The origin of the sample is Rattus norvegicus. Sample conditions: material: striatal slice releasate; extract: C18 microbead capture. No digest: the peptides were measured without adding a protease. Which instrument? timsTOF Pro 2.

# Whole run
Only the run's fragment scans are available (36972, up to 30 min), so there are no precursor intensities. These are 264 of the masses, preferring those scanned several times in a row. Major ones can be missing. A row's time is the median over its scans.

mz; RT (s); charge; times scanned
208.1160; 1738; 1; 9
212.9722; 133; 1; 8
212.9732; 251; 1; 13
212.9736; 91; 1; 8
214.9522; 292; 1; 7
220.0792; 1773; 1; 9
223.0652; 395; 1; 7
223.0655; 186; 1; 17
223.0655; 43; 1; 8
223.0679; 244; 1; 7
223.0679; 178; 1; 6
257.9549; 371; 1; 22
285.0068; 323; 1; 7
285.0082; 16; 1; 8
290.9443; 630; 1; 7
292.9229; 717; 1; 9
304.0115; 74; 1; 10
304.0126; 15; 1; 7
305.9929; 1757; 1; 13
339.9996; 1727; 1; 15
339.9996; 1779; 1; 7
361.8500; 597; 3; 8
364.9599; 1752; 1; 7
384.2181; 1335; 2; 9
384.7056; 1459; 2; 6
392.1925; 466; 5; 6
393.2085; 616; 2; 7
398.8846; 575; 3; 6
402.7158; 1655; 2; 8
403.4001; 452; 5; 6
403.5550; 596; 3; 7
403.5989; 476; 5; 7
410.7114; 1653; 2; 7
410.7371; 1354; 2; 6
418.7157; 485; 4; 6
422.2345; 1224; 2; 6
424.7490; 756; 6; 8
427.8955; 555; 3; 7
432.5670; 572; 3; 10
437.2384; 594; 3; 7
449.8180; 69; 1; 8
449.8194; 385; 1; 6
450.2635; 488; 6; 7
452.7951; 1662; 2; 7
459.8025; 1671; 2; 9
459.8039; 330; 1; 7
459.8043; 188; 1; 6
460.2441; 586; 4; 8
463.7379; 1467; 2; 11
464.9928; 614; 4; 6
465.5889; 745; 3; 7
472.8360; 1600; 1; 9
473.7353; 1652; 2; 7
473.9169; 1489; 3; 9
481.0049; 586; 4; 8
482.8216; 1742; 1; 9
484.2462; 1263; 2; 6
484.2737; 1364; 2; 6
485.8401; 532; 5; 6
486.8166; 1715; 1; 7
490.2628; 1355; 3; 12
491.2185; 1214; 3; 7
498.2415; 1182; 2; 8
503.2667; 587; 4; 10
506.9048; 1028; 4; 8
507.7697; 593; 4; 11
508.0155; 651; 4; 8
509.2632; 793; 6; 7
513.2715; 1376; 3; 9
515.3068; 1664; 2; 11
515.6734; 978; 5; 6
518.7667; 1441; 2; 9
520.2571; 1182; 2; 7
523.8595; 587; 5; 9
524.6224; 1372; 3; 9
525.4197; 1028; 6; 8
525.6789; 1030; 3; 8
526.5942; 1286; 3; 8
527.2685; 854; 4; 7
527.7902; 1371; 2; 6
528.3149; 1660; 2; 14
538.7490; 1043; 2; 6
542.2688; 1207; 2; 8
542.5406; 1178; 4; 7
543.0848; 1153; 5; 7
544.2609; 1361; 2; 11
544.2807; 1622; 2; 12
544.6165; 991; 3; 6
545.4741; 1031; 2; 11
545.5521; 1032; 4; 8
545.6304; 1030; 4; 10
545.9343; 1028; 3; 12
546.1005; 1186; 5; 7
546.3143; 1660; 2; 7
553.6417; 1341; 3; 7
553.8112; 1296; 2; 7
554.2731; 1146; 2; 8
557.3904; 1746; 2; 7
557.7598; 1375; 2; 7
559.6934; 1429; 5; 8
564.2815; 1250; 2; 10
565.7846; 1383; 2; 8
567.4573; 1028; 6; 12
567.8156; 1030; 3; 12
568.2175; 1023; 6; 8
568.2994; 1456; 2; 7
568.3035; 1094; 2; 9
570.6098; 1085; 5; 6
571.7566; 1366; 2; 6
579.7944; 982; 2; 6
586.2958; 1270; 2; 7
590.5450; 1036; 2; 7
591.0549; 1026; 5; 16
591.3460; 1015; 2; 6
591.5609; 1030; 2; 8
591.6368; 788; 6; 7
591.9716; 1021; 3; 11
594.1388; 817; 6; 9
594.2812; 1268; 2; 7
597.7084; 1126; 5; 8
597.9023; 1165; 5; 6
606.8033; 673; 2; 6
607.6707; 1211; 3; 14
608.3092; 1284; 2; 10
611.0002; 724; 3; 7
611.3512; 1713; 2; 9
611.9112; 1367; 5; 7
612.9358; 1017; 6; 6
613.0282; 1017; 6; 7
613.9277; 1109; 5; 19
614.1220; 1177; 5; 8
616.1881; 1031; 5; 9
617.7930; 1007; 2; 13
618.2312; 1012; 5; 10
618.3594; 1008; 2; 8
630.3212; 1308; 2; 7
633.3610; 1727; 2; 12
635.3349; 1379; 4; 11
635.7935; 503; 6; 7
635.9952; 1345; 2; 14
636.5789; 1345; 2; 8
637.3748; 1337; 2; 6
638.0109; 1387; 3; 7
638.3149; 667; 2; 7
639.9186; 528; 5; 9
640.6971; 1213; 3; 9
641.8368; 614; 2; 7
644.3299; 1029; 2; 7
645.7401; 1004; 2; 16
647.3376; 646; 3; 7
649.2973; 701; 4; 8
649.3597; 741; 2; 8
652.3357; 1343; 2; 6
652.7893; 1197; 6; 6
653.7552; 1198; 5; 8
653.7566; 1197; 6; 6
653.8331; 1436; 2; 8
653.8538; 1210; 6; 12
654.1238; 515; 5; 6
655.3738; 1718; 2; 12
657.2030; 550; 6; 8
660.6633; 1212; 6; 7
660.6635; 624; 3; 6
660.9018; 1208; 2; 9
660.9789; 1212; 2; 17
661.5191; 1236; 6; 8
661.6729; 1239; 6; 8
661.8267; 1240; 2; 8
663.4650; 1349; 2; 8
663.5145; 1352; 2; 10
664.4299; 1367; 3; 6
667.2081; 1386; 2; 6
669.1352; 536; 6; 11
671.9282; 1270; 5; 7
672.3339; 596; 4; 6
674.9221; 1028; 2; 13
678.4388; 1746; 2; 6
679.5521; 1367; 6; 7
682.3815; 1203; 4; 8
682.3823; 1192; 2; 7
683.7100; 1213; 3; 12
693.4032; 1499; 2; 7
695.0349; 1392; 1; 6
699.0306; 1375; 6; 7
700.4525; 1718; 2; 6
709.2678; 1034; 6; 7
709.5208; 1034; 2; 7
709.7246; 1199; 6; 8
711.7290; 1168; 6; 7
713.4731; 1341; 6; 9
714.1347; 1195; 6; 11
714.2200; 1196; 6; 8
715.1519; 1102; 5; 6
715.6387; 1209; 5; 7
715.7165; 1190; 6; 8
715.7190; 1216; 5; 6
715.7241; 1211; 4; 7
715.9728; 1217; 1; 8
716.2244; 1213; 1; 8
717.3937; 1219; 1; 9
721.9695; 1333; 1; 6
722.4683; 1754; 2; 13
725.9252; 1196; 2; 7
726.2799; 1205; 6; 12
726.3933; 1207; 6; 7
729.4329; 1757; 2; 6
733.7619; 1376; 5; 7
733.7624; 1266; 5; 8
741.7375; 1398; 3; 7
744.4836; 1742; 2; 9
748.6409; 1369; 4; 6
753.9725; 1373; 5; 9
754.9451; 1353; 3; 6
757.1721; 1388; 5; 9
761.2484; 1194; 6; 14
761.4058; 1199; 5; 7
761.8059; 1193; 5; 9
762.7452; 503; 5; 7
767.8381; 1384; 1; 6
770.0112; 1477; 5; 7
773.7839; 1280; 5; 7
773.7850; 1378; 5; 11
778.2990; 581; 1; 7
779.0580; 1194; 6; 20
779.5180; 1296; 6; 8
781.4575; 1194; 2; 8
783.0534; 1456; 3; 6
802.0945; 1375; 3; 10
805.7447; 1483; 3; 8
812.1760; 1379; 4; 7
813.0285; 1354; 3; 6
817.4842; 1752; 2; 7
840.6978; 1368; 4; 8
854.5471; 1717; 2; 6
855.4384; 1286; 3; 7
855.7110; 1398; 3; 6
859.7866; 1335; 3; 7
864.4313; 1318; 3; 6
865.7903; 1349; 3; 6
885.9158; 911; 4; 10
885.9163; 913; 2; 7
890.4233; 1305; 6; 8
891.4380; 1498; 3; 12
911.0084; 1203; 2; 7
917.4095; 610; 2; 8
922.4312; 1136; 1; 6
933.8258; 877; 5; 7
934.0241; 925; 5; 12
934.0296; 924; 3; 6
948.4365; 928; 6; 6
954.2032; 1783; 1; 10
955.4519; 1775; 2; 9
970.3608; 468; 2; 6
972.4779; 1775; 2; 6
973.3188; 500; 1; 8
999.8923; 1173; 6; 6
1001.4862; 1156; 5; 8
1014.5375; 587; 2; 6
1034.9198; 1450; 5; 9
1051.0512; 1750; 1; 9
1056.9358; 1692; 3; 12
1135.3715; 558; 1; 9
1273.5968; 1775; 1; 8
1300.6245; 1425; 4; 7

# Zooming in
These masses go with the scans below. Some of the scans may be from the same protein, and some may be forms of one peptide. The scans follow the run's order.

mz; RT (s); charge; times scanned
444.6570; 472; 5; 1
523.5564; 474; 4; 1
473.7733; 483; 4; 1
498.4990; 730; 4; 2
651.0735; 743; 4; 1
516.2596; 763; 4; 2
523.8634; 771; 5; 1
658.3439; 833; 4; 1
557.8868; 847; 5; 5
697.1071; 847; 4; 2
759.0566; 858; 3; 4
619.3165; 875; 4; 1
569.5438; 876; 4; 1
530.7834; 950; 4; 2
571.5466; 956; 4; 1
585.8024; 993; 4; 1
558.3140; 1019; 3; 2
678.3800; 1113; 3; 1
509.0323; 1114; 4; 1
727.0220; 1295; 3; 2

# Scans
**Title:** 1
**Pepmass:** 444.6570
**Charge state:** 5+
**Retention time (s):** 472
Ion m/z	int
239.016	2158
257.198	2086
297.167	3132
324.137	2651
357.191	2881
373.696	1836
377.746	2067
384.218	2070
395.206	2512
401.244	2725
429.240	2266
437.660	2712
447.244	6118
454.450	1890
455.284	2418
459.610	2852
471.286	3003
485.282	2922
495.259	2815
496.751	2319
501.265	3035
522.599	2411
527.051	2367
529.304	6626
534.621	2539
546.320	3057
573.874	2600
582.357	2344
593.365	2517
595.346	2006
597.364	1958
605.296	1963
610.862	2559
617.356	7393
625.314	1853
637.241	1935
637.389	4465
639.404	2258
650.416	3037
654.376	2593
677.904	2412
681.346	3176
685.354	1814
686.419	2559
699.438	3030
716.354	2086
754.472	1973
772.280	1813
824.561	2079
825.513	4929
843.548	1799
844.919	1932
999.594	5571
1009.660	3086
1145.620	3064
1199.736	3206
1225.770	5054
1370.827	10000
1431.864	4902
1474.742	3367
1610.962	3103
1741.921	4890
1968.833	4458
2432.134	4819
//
Proposed peptides:
- PEPAKSAPAPKKGSKKAVTKAQ - probable
Source protein: Histone H2B (Hist1h2bn_predicted, A6KN96)
Peak identities: 1370.827 -> y13; 617.356 -> y6; 529.304 -> y5-NH3; 447.244 -> y4; 999.594 -> y10-H2O; 637.389 -> y12^2+; 681.346 -> b7; 546.320 -> y5; 401.244 -> KKGS internal; 429.240 -> y4-H2O; 384.218 -> PAKS internal

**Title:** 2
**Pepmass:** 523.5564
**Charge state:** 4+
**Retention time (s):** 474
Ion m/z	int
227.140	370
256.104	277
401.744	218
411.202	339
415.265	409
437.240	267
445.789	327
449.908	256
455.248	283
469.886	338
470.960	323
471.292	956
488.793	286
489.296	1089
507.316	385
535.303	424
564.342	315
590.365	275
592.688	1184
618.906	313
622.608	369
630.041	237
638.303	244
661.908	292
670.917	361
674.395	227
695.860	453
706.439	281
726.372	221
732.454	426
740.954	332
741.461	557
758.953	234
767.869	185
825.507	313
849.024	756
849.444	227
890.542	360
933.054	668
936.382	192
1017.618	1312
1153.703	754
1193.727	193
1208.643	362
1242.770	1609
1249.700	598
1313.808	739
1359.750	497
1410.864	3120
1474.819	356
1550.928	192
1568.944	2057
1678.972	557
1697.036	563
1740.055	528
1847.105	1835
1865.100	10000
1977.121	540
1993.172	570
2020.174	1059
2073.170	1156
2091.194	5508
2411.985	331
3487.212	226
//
Proposed peptides:
- PEPAKSAPAPKKGSKKAVTKA - secure
Source protein: Histone H2B (Hist1h2bn_predicted, A6KN96)
Peak identities: 1865.100 -> y19; 2091.194 -> precursor; 1410.864 -> y14; 1568.944 -> y16; 1847.105 -> y19-H2O; 1242.770 -> y12; 1017.618 -> y10; 489.296 -> y5; 471.292 -> y5-H2O; 849.024 -> y17^2+; 1313.808 -> y13; 933.054 -> y19^2+; 1697.036 -> y17; 741.461 -> y15^2+; 1678.972 -> y17-H2O; 1977.121 -> y20-NH3; 732.454 -> y15-H2O^2+; 415.265 -> SKKA internal; 1474.819 -> b15; 470.960 -> y14^3+; 564.342 -> y11-H2O^2+; 849.444 -> b9; 1550.928 -> y16-H2O

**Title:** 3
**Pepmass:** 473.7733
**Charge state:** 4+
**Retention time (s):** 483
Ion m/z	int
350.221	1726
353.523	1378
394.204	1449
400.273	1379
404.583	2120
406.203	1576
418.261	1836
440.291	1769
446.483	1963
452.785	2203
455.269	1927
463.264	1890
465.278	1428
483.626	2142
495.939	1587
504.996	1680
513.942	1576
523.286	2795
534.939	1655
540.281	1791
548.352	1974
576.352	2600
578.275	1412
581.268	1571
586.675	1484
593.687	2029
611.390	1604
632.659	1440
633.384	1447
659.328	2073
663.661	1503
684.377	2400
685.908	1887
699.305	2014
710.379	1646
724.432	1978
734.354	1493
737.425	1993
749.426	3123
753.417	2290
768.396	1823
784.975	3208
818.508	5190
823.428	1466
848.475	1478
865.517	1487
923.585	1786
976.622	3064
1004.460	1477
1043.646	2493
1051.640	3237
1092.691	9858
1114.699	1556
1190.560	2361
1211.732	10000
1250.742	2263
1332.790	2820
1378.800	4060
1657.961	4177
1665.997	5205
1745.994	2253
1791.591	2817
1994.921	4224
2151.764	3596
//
Against scan 2, this peptide measures about 199.13 Da lighter. Shifted by that mass, divided by the ion's charge: that scan's y12 to 1043.646 (y10 here), y13 to 1114.699 (y11 here), y14 to 1211.732 (y12 here), y14^3+ to 404.583 (y12^3+ here), y19 to 1665.997 (y17 here).
Proposed peptides:
- PEPAKSAPAPKKGSKKAVT - secure
Source protein: Histone H2B (Hist1h2bn_predicted, A6KN96)
Peak identities: 1211.732 -> y12; 1665.997 -> y17; 818.508 -> y8; 784.975 -> y16^2+; 523.286 -> b5; 1043.646 -> y10; 404.583 -> y12^3+; 418.261 -> y4; 1114.699 -> y11; 633.384 -> y6; 465.278 -> y9-NH3^2+

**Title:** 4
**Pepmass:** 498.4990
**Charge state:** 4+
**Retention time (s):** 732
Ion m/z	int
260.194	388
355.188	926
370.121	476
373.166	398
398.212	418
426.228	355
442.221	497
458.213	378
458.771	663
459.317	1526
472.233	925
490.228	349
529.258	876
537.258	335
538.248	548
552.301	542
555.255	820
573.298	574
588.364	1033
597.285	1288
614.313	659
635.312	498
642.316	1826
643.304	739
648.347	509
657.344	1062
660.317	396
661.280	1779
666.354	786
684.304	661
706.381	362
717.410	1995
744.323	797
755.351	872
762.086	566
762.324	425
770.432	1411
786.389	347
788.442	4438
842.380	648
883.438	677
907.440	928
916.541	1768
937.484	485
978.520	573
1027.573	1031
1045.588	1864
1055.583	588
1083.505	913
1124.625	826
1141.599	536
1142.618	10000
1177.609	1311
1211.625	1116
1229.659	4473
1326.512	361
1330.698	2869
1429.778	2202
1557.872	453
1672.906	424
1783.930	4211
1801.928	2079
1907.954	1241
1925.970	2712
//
Proposed peptides:
- (+42.01)-M(+15.99)EDKVTSPEKAEEAKLK - secure
Source protein: cAMP-regulated phosphoprotein 19 (Arpp19, Q712U5)
Peak identities: 1142.618 -> y10; 1229.659 -> y11; 788.442 -> y7; 1783.930 -> y16-H2O; 1330.698 -> y12; 1429.778 -> y13; 1801.928 -> y16; 717.410 -> y6; 1045.588 -> y9; 661.280 -> b5; 916.541 -> y8; 459.317 -> y4; 770.432 -> y7-H2O; 597.285 -> b5-CH4SO; 1211.625 -> y11-H2O; 657.344 -> y12-NH3^2+; 588.364 -> y5; 1027.573 -> y9-H2O; 355.188 -> PEK internal; 472.233 -> EDKV internal; 1124.625 -> y10-H2O; 744.323 -> b6-H2O; 458.771 -> y8^2+; 684.304 -> PEKAEE internal; 442.221 -> SPEK internal; 370.121 -> b3-CH4SO; 1557.872 -> y14; 762.324 -> b6; 1672.906 -> y15; 373.166 -> EDK internal; 260.194 -> y2; 458.213 -> EKAE internal; 706.381 -> y13-H2O^2+; 426.228 -> PEKA internal

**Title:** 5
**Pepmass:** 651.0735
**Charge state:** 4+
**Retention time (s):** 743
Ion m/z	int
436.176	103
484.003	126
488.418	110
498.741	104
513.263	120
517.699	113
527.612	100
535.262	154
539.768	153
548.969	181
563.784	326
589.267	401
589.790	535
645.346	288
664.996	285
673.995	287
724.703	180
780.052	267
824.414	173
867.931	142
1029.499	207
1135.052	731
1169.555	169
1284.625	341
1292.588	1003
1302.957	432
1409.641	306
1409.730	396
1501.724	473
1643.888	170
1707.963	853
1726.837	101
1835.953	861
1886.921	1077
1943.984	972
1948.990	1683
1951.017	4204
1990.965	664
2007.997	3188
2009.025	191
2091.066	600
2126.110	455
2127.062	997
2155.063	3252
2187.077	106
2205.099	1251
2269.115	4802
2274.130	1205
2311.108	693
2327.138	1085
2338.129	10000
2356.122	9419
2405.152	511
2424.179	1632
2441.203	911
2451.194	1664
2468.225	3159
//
Proposed peptides:
- RINERM(+15.99)PPRKDAVQQDGFNSLN - outside chance
Source protein: Serine/threonine-protein phosphatase 2B catalytic subunit beta isoform (Ppp3cb, P20651), if the peptide is right
Peak identities: 2338.129 -> b20-H2O; 2356.122 -> b20; 2269.115 -> b19; 1951.017 -> b16; 2155.063 -> b18; 2007.997 -> b17; 2451.194 -> b21-H2O; 2205.099 -> b19-CH4SO; 2127.062 -> a18; 1943.984 -> b17-CH4SO; 1835.953 -> b15; 1135.052 -> b19^2+; 1990.965 -> b17-NH3; 2091.066 -> b18-CH4SO; 1409.730 -> b11; 2009.025 -> b17 M+1; 1643.888 -> b14-CH4SO; 1169.555 -> b20-H2O^2+; 513.263 -> b4

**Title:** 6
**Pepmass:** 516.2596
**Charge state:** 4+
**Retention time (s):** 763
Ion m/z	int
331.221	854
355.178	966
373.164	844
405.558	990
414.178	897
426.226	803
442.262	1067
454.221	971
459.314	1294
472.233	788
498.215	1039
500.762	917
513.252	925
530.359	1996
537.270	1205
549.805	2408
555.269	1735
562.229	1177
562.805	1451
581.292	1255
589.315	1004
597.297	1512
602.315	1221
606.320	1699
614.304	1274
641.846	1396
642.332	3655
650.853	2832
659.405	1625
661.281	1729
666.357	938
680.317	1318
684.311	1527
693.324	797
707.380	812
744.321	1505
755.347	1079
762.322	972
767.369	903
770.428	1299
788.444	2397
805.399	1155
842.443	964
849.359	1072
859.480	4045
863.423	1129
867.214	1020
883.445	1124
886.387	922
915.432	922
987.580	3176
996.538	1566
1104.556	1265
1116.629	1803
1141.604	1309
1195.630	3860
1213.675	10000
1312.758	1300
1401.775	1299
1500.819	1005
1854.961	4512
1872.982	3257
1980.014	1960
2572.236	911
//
Relative to scan 4, the neutral mass is about 71.04 Da heavier. The peaks in common include that scan's b5 and b6. Moved by the same mass: that scan's y4 to 530.359 (y5 here), y5 to 659.405 (y6 here), y6 to 788.444 (y7 here), y7 to 859.480 (y8 here), y8 to 987.580 (y9 here).
Proposed peptides:
- (+42.01)-M(+15.99)EDKVTSPEKAEEAKLKA - secure
Source protein: cAMP-regulated phosphoprotein 19 (Arpp19, Q712U5)
Peak identities: 1213.675 -> y11; 1854.961 -> y17-H2O; 859.480 -> y8; 1195.630 -> y11-H2O; 642.332 -> y12-NH3^2+; 1872.982 -> y17; 987.580 -> y9; 650.853 -> y12^2+; 549.805 -> y10-H2O^2+; 788.444 -> y7; 530.359 -> y5; 1116.629 -> y10; 555.269 -> PEKAE internal; 661.281 -> b5; 659.405 -> y6; 684.311 -> PEKAEE internal; 744.321 -> b6-H2O; 641.846 -> y12-H2O^2+; 770.428 -> y7-H2O; 1401.775 -> y13; 459.314 -> y4; 562.229 -> b4; 849.359 -> b7; 442.262 -> EAKL internal; 498.215 -> b4-CH4SO; 1500.819 -> y14; 762.322 -> b6; 842.443 -> y8-NH3; 373.164 -> b6-NH3^2+; 426.226 -> PEKA internal; 693.324 -> b12-H2O^2+; 472.233 -> EDKV internal

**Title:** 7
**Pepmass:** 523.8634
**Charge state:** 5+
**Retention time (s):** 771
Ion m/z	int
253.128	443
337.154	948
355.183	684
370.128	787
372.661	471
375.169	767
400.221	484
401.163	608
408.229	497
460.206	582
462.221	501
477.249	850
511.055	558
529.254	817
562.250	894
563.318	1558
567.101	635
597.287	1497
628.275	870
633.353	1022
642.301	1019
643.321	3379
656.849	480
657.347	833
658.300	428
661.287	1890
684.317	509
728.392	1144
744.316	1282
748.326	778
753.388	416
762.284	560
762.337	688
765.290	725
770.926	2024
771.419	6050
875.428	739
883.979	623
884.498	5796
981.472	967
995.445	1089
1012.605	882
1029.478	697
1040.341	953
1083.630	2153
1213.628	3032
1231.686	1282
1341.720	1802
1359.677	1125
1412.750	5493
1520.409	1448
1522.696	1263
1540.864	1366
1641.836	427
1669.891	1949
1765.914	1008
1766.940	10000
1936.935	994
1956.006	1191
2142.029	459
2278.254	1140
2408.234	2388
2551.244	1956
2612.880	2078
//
Relative to scan 6, the neutral mass is about 553.27 Da heavier. Recurring here: scan 6's b5 and b6. Shifted by that mass: scan 6's y4 to 1012.605 (y8 here), y5 to 1083.630 (y9 here), y7 to 1341.720 (y11 here), y8 to 1412.750 (y12 here), y9 to 1540.864 (y13 here).
Proposed peptides:
- (+42.01)-M(+15.99)EDKVTSPEKAEEAKLKARYPH - secure
Source protein: cAMP-regulated phosphoprotein 19 (Arpp19, Q712U5)
Peak identities: 1766.940 -> y15; 771.419 -> y6; 884.498 -> y7; 1412.750 -> y12; 643.321 -> y5; 1213.628 -> y21^2+; 2408.234 -> y21-H2O; 1083.630 -> y9; 770.926 -> y13^2+; 1669.891 -> y14; 661.287 -> b5; 1341.720 -> y11; 597.287 -> b5-CH4SO; 1540.864 -> y13; 744.316 -> b6-H2O; 1012.605 -> y8; 370.128 -> b3-CH4SO; 762.337 -> b6; 883.979 -> y15^2+; 401.163 -> AEEA internal; 684.317 -> PEKAEE internal; 372.661 -> b6-H2O^2+; 253.128 -> y2

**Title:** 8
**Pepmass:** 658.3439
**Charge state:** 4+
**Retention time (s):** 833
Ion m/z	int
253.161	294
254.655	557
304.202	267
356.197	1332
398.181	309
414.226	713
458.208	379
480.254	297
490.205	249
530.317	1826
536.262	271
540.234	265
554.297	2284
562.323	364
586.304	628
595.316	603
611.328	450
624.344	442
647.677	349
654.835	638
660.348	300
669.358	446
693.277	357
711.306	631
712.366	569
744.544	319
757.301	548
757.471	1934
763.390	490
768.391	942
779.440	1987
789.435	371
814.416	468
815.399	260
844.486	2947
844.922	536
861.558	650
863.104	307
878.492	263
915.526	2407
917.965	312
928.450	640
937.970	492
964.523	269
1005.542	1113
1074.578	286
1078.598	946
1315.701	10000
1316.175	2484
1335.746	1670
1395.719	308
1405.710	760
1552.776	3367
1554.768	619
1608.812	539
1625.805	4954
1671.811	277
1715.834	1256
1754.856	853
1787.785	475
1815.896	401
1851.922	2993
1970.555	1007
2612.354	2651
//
Proposed peptides:
- RAQPTPKPEPSFSEYASVQVQRK - secure
Source protein: Tyrosine-protein phosphatase non-receptor type substrate 1 (Sirpa, P97710)
Peak identities: 1625.805 -> y14; 1552.776 -> b14; 1851.922 -> y16; 844.486 -> y7; 915.526 -> y8; 554.297 -> b5; 779.440 -> b7; 757.471 -> y6; 530.317 -> y4; 356.197 -> b3; 1715.834 -> b15; 1005.542 -> b9; 1078.598 -> y9; 768.391 -> b14-NH3^2+; 1754.856 -> y15; 1405.710 -> b13-H2O; 414.226 -> y7-NH3^2+; 928.450 -> b17-H2O^2+; 586.304 -> b11-H2O^2+; 595.316 -> b11^2+; 712.366 -> b13^2+; 1608.812 -> y14-NH3; 917.965 -> y16-NH3^2+; 660.348 -> b12-NH3^2+; 253.161 -> y6^3+

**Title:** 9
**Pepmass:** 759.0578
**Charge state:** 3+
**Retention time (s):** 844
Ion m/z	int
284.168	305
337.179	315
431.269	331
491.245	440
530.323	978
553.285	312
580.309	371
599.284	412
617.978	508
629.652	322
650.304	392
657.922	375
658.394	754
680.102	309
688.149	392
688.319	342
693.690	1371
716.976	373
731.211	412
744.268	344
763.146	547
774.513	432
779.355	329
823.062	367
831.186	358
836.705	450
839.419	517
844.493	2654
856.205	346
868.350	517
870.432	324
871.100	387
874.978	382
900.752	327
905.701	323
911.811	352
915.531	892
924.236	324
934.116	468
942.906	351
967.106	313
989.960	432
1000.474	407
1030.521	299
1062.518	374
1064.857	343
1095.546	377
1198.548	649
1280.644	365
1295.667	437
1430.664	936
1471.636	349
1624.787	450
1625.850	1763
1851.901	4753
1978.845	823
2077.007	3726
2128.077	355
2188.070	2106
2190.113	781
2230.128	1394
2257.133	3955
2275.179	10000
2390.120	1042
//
Against scan 8, the neutral mass is about 355.19 Da lighter. The peaks in common include scan 8's y4, y7, y8 and y16.
Proposed peptides:
- PTPKPEPSFSEYASVQVQRK - secure
Source protein: Tyrosine-protein phosphatase non-receptor type substrate 1 (Sirpa, P97710)
Peak identities: 1851.901 -> y16; 2077.007 -> y18; 844.493 -> y7; 1625.850 -> y14; 530.323 -> y4; 915.531 -> y8; 658.394 -> y5; 491.245 -> b9^2+; 599.284 -> b11^2+; 431.269 -> y3; 1030.521 -> y18-NH3^2+

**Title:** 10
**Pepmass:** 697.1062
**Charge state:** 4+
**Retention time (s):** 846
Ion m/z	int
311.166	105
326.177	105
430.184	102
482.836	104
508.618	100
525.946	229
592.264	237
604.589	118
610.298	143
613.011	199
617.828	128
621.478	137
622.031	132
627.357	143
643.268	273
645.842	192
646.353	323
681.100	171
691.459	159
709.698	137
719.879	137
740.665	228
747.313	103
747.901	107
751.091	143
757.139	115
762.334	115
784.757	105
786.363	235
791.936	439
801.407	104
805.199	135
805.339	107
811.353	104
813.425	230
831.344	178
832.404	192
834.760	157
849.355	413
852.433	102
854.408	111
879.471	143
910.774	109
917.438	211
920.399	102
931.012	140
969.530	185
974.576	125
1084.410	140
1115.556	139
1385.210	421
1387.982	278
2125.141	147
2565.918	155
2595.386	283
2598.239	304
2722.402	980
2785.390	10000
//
Compared with scan 6, this peptide measures about 723.39 Da heavier. Shared peaks include scan 6's b6 and b7. Moved by the same mass: that scan's y13 to 2125.141 (y19 here).
Proposed peptides:
- (+42.01)-M(+15.99)EDKVTSPEKAEEAKLKARYPHLG - probable
Source protein: cAMP-regulated phosphoprotein 19 (Arpp19, Q712U5)
Peak identities: 2785.390 -> precursor; 791.936 -> y14^2+; 849.355 -> b7; 646.353 -> y17^3+; 643.268 -> b5-H2O; 813.425 -> y7; 831.344 -> b7-H2O; 681.100 -> precursor-CH4SO^4+; 2125.141 -> y19; 627.357 -> y11^2+; 762.334 -> b6; 747.901 -> y13-NH3^2+; 326.177 -> y3; 784.757 -> y21^3+

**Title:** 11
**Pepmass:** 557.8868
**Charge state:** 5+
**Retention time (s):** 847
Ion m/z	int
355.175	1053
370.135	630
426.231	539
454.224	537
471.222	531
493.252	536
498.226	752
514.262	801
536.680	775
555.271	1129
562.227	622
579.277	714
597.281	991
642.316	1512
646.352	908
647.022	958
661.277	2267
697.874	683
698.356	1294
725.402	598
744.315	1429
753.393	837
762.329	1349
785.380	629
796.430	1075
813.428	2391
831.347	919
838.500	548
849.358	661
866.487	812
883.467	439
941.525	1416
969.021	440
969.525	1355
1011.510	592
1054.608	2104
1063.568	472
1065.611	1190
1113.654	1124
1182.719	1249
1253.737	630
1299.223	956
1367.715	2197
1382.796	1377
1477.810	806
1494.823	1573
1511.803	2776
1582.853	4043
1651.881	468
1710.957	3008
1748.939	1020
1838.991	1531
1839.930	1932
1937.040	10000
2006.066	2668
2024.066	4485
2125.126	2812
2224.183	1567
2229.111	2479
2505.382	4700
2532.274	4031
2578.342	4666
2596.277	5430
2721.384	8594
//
The same neutral mass as scan 10, at another charge and at about the same time. Shared peaks include scan 10's b6, b7, y7, y17^3+ and y19.
Proposed peptides:
- (+42.01)-M(+15.99)EDKVTSPEKAEEAKLKARYPHLG - secure
Source protein: cAMP-regulated phosphoprotein 19 (Arpp19, Q712U5)
Peak identities: 1937.040 -> y17; 2578.342 -> y23-H2O; 2024.066 -> y18; 1582.853 -> y14; 1710.957 -> y15; 2125.126 -> y19; 1511.803 -> y13; 2006.066 -> y18-H2O; 813.428 -> y7; 661.277 -> b5; 1054.608 -> y9; 2224.183 -> y20; 744.315 -> b6-H2O; 941.525 -> y8; 1382.796 -> y12; 762.329 -> b6; 1182.719 -> y10; 555.271 -> PEKAE internal; 597.281 -> b5-CH4SO; 831.347 -> b7-H2O; 646.352 -> y17^3+; 849.358 -> b7; 1253.737 -> y11; 426.231 -> PEKA internal; 969.021 -> y17^2+

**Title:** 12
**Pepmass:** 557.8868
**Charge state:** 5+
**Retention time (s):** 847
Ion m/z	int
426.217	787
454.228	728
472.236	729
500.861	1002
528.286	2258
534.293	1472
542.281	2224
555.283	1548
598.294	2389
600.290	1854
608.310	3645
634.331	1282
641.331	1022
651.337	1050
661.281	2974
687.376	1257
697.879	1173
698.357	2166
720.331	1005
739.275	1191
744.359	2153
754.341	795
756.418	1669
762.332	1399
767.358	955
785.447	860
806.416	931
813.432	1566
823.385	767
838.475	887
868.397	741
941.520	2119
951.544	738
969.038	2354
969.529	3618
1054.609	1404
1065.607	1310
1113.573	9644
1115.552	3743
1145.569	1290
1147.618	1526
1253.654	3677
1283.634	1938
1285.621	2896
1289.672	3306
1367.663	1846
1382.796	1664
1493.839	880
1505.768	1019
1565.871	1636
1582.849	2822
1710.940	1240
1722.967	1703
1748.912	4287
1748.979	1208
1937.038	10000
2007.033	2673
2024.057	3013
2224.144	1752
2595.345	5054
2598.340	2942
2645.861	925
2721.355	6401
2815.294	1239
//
Same precursor as scan 11 and at about the same time. Shared peaks include that scan's y9, y12, y14, y15, y17, y17^2+, y18 and y20.
Proposed peptides:
- (+42.01)-M(+15.99)EDKVTSPEKAEEAKLKARYPHLG - probable
Source protein: cAMP-regulated phosphoprotein 19 (Arpp19, Q712U5)
Peak identities: 1937.038 -> y17; 969.529 -> y17^2+ M+1; 1289.672 -> y23-H2O^2+; 2024.057 -> y18; 661.281 -> b5; 1582.849 -> y14; 2007.033 -> y18-NH3; 969.038 -> y17^2+; 528.286 -> y14^3+; 941.520 -> y8; 2224.144 -> y20; 756.418 -> y13^2+; 1382.796 -> y12; 1565.871 -> y14-NH3; 813.432 -> y7; 1054.609 -> y9; 762.332 -> b6; 1710.940 -> y15; 1493.839 -> y13-H2O; 472.236 -> EDKV internal

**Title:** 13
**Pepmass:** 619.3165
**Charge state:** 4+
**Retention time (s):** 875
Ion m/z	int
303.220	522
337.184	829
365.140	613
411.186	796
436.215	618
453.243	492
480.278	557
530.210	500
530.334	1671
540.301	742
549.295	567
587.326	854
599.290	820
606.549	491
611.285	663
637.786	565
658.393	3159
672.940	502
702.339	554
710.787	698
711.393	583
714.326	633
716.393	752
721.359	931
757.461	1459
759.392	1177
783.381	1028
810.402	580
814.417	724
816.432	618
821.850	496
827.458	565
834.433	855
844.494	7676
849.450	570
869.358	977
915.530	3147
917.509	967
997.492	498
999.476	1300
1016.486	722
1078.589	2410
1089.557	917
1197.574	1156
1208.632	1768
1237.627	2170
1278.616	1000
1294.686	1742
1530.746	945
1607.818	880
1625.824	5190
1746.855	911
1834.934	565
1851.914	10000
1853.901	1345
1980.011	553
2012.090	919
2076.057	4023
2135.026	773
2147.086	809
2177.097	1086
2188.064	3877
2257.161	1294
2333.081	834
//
Compared with scan 8, the neutral mass is about 156.11 Da lighter. Shared peaks include scan 8's y6, y7, y8, y9, y14 and y16. Shifted by that mass: scan 8's b9 to 849.450 (b8 here).
Proposed peptides:
- AQPTPKPEPSFSEYASVQVQRK - secure
Source protein: Tyrosine-protein phosphatase non-receptor type substrate 1 (Sirpa, P97710)
Peak identities: 1851.914 -> y16; 844.494 -> y7; 1625.824 -> y14; 658.393 -> y5; 915.530 -> y8; 1078.589 -> y9; 1237.627 -> precursor^2+; 1294.686 -> y11; 530.334 -> y4; 757.461 -> y6; 2257.161 -> y20-H2O; 721.359 -> y12^2+; 1089.557 -> y19^2+; 1607.818 -> y14-H2O; 411.186 -> PEPS internal; 1016.486 -> b10-NH3; 849.450 -> b8; 549.295 -> PKPEP internal; 827.458 -> y7-NH3; 1980.011 -> y17; 303.220 -> y2

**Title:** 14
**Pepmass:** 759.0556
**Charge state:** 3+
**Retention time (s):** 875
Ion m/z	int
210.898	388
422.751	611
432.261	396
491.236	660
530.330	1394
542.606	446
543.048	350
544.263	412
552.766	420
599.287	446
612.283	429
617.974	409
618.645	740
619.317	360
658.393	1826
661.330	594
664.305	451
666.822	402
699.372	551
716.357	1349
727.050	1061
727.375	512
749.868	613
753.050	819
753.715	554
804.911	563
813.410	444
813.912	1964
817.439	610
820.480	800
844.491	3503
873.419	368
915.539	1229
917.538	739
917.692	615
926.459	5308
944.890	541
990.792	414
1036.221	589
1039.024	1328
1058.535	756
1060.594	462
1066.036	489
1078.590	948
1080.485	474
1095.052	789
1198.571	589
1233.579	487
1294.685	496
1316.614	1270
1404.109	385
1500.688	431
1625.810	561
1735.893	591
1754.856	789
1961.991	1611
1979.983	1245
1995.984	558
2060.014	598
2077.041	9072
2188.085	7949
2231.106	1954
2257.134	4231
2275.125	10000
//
Same precursor as scan 9. Shared peaks include that scan's b11^2+, y4, y5, y7, y8 and y18.
Proposed peptides:
- PTPKPEPSFSEYASVQVQRK - secure
Source protein: Tyrosine-protein phosphatase non-receptor type substrate 1 (Sirpa, P97710)
Peak identities: 2275.125 -> precursor; 2077.041 -> y18; 926.459 -> y16^2+; 844.491 -> y7; 658.393 -> y5; 1961.991 -> y17-H2O; 530.330 -> y4; 1039.024 -> y18^2+; 1979.983 -> y17; 915.539 -> y8; 1078.590 -> y9; 753.050 -> precursor-H2O^3+; 1754.856 -> y15; 422.751 -> y7^2+; 2060.014 -> y18-NH3; 804.911 -> y14-NH3^2+; 1625.810 -> y14; 1294.685 -> y11; 1060.594 -> y9-H2O; 599.287 -> b11^2+; 813.410 -> y14^2+; 1500.688 -> b14-H2O; 873.419 -> b16^2+

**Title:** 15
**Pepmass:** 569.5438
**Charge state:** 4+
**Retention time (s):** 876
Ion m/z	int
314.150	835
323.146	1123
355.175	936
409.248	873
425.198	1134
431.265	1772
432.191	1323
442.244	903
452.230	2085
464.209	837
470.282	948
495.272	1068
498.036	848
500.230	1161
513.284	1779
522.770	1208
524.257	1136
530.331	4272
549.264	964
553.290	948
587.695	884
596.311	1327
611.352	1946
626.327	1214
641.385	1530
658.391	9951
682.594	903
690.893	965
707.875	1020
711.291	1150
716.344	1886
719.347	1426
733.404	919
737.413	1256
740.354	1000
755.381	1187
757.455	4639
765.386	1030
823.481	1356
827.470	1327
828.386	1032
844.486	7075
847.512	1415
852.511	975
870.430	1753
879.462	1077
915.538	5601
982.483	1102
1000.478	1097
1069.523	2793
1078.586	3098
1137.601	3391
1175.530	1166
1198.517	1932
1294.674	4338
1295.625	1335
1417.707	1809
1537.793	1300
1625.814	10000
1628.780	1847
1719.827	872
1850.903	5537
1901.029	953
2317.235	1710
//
Same neutral mass as scan 14, at another charge and at about the same time. Shared peaks include scan 14's y4, y5, y7, y8, y9, y11 and y14.
Proposed peptides:
- PTPKPEPSFSEYASVQVQRK - probable
Source protein: Tyrosine-protein phosphatase non-receptor type substrate 1 (Sirpa, P97710)
Peak identities: 1625.814 -> y14; 658.391 -> y5; 844.486 -> y7; 915.538 -> y8; 757.455 -> y6; 1294.674 -> y11; 530.331 -> y4; 1078.586 -> y9; 716.344 -> b13^2+; 431.265 -> y3; 827.470 -> y7-NH3; 711.291 -> PSFSEY internal

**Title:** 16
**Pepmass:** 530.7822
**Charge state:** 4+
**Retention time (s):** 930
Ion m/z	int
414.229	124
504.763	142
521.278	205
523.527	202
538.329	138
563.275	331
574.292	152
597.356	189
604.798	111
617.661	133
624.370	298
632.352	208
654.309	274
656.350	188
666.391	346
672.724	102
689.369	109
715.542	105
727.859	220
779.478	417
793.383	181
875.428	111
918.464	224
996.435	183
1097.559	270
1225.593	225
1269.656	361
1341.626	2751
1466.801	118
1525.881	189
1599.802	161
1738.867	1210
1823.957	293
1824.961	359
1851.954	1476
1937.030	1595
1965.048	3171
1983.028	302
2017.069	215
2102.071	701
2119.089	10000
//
Proposed peptides:
- SPRTPDRVSETDIQRLLH - probable
Source protein: Neuroendocrine protein 7B2 (Scg5, P27682)
Peak identities: 1965.048 -> b17; 1341.626 -> b12; 1937.030 -> a17; 1851.954 -> b16; 1738.867 -> b15; 779.478 -> y6; 1824.961 -> a16 M+1; 666.391 -> y5; 563.275 -> b10^2+; 1823.957 -> a16; 654.309 -> b6; 727.859 -> b13^2+; 521.278 -> b5-H2O; 793.383 -> b7-NH3; 538.329 -> y4; 1466.801 -> y12; 604.798 -> b11-H2O^2+

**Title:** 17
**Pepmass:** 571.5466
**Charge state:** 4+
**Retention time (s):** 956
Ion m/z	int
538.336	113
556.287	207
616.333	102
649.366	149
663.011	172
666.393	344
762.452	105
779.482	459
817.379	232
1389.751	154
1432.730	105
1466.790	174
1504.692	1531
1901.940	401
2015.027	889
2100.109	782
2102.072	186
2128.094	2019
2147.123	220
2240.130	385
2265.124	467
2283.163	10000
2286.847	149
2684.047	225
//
Compared with scan 16, the neutral mass is about 163.06 Da heavier. Shared peaks include that scan's y4, y5, y6 and y12. Moved by the same mass: that scan's b6 to 817.379 (b7 here), b12 to 1504.692 (b13 here), b15 to 1901.940 (b16 here), b16 to 2015.027 (b17 here), b17 to 2128.094 (b18 here).
Proposed peptides:
- YSPRTPDRVSETDIQRLLH - probable
Source protein: Neuroendocrine protein 7B2 (Scg5, P27682)
Peak identities: 2283.163 -> precursor; 2128.094 -> b18; 1504.692 -> b13; 2015.027 -> b17; 2100.109 -> a18; 779.482 -> y6; 1901.940 -> b16; 666.393 -> y5; 817.379 -> b7; 2102.072 -> y18-H2O; 1466.790 -> y12; 649.366 -> y5-NH3; 538.336 -> y4; 762.452 -> y6-NH3

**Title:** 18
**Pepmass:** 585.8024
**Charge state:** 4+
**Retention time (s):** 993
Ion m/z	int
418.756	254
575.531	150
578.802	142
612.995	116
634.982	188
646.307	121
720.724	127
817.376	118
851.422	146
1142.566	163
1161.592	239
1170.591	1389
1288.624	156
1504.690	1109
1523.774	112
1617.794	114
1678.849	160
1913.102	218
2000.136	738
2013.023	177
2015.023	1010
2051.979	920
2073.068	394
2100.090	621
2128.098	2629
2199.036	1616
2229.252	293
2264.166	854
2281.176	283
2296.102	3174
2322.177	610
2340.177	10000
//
Compared with scan 17, the neutral mass is about 57.02 Da heavier. The peaks in common include that scan's b7, b13, b17 and b18.
Proposed peptides:
- YSPRTPDRVSETDIQRLLHG - probable
Source protein: Neuroendocrine protein 7B2 (Scg5, P27682)
Peak identities: 2340.177 -> precursor; 2128.098 -> b18; 1170.591 -> precursor^2+; 1504.690 -> b13; 2015.023 -> b17; 2100.090 -> a18; 2073.068 -> y18-NH3; 418.756 -> y7^2+; 1142.566 -> b10-NH3; 1288.624 -> b11; 817.376 -> b7; 612.995 -> y16^3+; 1617.794 -> b14

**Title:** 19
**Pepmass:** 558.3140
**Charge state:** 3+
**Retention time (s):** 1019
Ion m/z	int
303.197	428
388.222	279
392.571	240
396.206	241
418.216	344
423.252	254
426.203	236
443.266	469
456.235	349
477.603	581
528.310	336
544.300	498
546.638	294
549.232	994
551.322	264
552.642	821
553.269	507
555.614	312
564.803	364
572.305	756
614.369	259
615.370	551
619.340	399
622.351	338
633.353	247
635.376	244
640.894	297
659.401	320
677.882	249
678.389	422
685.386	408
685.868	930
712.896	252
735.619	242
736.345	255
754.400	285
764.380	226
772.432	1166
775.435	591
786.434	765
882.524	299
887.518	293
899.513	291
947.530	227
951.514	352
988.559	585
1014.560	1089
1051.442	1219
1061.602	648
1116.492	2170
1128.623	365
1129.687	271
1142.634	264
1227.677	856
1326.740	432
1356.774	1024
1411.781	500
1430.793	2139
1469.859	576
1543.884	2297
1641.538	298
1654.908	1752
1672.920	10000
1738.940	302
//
Proposed peptides:
- (+42.01)-SLSNKLTLDKLDVKG - secure
Source protein: Phosphoglycerate kinase 1 (Pgk1, P16617)
Peak identities: 1672.920 -> precursor; 1543.884 -> y14; 1430.793 -> y13; 772.432 -> y14^2+; 1014.560 -> b9; 685.868 -> b12^2+; 552.642 -> precursor-NH3^3+; 786.434 -> b7; 572.305 -> b5; 988.559 -> y9; 477.603 -> y13^3+; 1469.859 -> b13; 615.370 -> y11^2+; 544.300 -> a5; 1326.740 -> y12-NH3; 303.197 -> y3; 685.386 -> b6; 619.340 -> b11-H2O^2+; 418.216 -> y4; 659.401 -> y6; 882.524 -> b8-NH3; 887.518 -> y8; 899.513 -> b8; 551.322 -> y10^2+; 1142.634 -> b10; 426.203 -> b4-H2O

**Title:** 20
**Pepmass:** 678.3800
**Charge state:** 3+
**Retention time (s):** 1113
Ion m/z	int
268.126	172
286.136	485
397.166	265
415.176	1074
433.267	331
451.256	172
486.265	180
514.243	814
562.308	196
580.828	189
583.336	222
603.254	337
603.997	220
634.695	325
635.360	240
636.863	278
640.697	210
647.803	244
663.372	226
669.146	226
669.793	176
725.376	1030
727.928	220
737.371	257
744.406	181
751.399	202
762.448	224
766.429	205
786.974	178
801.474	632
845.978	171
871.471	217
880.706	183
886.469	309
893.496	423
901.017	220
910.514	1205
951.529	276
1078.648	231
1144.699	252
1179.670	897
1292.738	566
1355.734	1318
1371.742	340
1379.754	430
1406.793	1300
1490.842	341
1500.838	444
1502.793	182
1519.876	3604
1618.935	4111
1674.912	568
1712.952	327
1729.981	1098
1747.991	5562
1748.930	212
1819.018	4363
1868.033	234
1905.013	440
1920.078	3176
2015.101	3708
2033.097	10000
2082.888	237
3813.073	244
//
Proposed peptides:
- (+42.01)-ATAEVLNIGRKLYEGKTK - secure
Source protein: Bifunctional phosphoribosylaminoimidazole carboxylase/phosphoribosylaminoimidazole succinocarboxamide synthetase (Paics, P51583)
Peak identities: 2033.097 -> precursor; 1747.991 -> y15; 1819.018 -> y16; 1618.935 -> y14; 1519.876 -> y13; 1920.078 -> y17; 1406.793 -> y12; 1729.981 -> y15-H2O; 415.176 -> b4; 725.376 -> y6; 1179.670 -> y10; 514.243 -> b5; 801.474 -> y14-NH3^2+; 1292.738 -> y11; 286.136 -> b3; 893.496 -> b16^2+; 433.267 -> y4; 951.529 -> y17-H2O^2+; 397.166 -> b4-H2O; 583.336 -> y15^3+; 901.017 -> y16-H2O^2+; 640.697 -> y17^3+; 562.308 -> y5; 268.126 -> b3-H2O

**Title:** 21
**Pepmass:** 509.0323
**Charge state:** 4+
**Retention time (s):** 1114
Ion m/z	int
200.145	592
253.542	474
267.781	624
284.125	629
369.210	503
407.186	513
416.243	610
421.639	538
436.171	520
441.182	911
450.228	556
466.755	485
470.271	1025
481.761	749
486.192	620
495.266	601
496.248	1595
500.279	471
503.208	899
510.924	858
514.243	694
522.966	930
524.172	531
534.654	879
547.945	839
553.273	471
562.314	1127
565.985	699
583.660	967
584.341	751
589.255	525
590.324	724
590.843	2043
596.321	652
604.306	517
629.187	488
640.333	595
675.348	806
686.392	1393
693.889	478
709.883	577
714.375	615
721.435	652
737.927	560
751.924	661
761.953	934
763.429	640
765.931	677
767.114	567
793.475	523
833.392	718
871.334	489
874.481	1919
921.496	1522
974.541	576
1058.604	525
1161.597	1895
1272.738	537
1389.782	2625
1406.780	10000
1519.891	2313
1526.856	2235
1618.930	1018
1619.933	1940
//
Same neutral mass as scan 20, in a different charge state and at about the same time. Recurring here: that scan's b5, y5, y12, y13 and y14.
Proposed peptides:
- (+42.01)-ATAEVLNIGRKLYEGKTK - favoured
Source protein: Bifunctional phosphoribosylaminoimidazole carboxylase/phosphoribosylaminoimidazole succinocarboxamide synthetase (Paics, P51583), if the peptide is right
Peak identities: 1406.780 -> y12; 1389.782 -> y12-NH3; 1519.891 -> y13; 1619.933 -> y14 M+1; 874.481 -> y15^2+; 496.248 -> b5-H2O; 562.314 -> y5; 1618.930 -> y14; 590.324 -> y10^2+; 514.243 -> b5; 751.924 -> y13-NH3^2+; 416.243 -> y4-NH3; 553.273 -> b15^3+

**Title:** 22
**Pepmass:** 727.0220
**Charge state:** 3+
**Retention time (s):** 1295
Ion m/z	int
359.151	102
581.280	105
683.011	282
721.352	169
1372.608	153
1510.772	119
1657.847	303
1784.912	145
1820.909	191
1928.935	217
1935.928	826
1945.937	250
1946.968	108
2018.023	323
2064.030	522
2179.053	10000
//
Proposed peptides:
- DKDYFLFRDGDILGKYVD - probable
Source protein: 10 kDa heat shock protein, mitochondrial (Hspe1, P26772)
Peak identities: 2179.053 -> precursor; 1935.928 -> y16; 2064.030 -> y17; 1657.847 -> y14; 1928.935 -> b16-H2O; 1820.909 -> y15; 721.352 -> precursor-NH3^3+; 1372.608 -> b11; 1510.772 -> y13; 1946.968 -> b16; 581.280 -> y5; 359.151 -> b3

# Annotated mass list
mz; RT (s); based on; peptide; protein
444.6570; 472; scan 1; PEPAKSAPAPKKGSKKAVTKAQ; Histone H2B (A6KN96)
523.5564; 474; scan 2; PEPAKSAPAPKKGSKKAVTKA; Histone H2B (A6KN96)
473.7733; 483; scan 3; PEPAKSAPAPKKGSKKAVT; Histone H2B (A6KN96)
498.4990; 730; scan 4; (+42.01)-M(+15.99)EDKVTSPEKAEEAKLK; Arpp19
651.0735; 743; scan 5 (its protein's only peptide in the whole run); RINERM(+15.99)PPRKDAVQQDGFNSLN (only a guess); Ppp3cb, if the peptide is right (rests on one peptide)
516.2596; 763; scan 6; (+42.01)-M(+15.99)EDKVTSPEKAEEAKLKA; Arpp19
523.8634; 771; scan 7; (+42.01)-M(+15.99)EDKVTSPEKAEEAKLKARYPH; Arpp19
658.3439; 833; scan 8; RAQPTPKPEPSFSEYASVQVQRK; Sirpa
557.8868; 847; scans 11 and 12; (+42.01)-M(+15.99)EDKVTSPEKAEEAKLKARYPHLG; Arpp19
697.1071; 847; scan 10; (+42.01)-M(+15.99)EDKVTSPEKAEEAKLKARYPHLG; Arpp19
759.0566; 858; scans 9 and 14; PTPKPEPSFSEYASVQVQRK; Sirpa
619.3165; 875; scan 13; AQPTPKPEPSFSEYASVQVQRK; Sirpa
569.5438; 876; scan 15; PTPKPEPSFSEYASVQVQRK; Sirpa
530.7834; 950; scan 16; SPRTPDRVSETDIQRLLH; Scg5
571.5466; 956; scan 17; YSPRTPDRVSETDIQRLLH; Scg5
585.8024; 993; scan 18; YSPRTPDRVSETDIQRLLHG; Scg5
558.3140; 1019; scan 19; (+42.01)-SLSNKLTLDKLDVKG; Pgk1
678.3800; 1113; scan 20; (+42.01)-ATAEVLNIGRKLYEGKTK; Paics
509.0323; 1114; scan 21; (+42.01)-ATAEVLNIGRKLYEGKTK (uncertain); Paics, if the peptide is right
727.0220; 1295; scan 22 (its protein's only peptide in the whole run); DKDYFLFRDGDILGKYVD; Hspe1 (rests on one peptide)

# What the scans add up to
- Scans 1, 2 and 3: 3 peptides of Histone H2B (Hist1h2bn_predicted, A6KN96). These scans cover residues 2-23 of its 149 residues.
- Scans 4, 6, 7, 10, 11 and 12: 4 peptides of cAMP-regulated phosphoprotein 19 (Arpp19, Q712U5). These scans cover residues 17-40 of its 112 residues.
- Scans 8, 9, 13, 14 and 15: 3 peptides of Tyrosine-protein phosphatase non-receptor type substrate 1 (Sirpa, P97710). These scans cover residues 487-509 of its 509 residues.
- Scans 16, 17 and 18: 3 peptides of Neuroendocrine protein 7B2 (Scg5, P27682). These scans cover residues 25-44 of its 210 residues.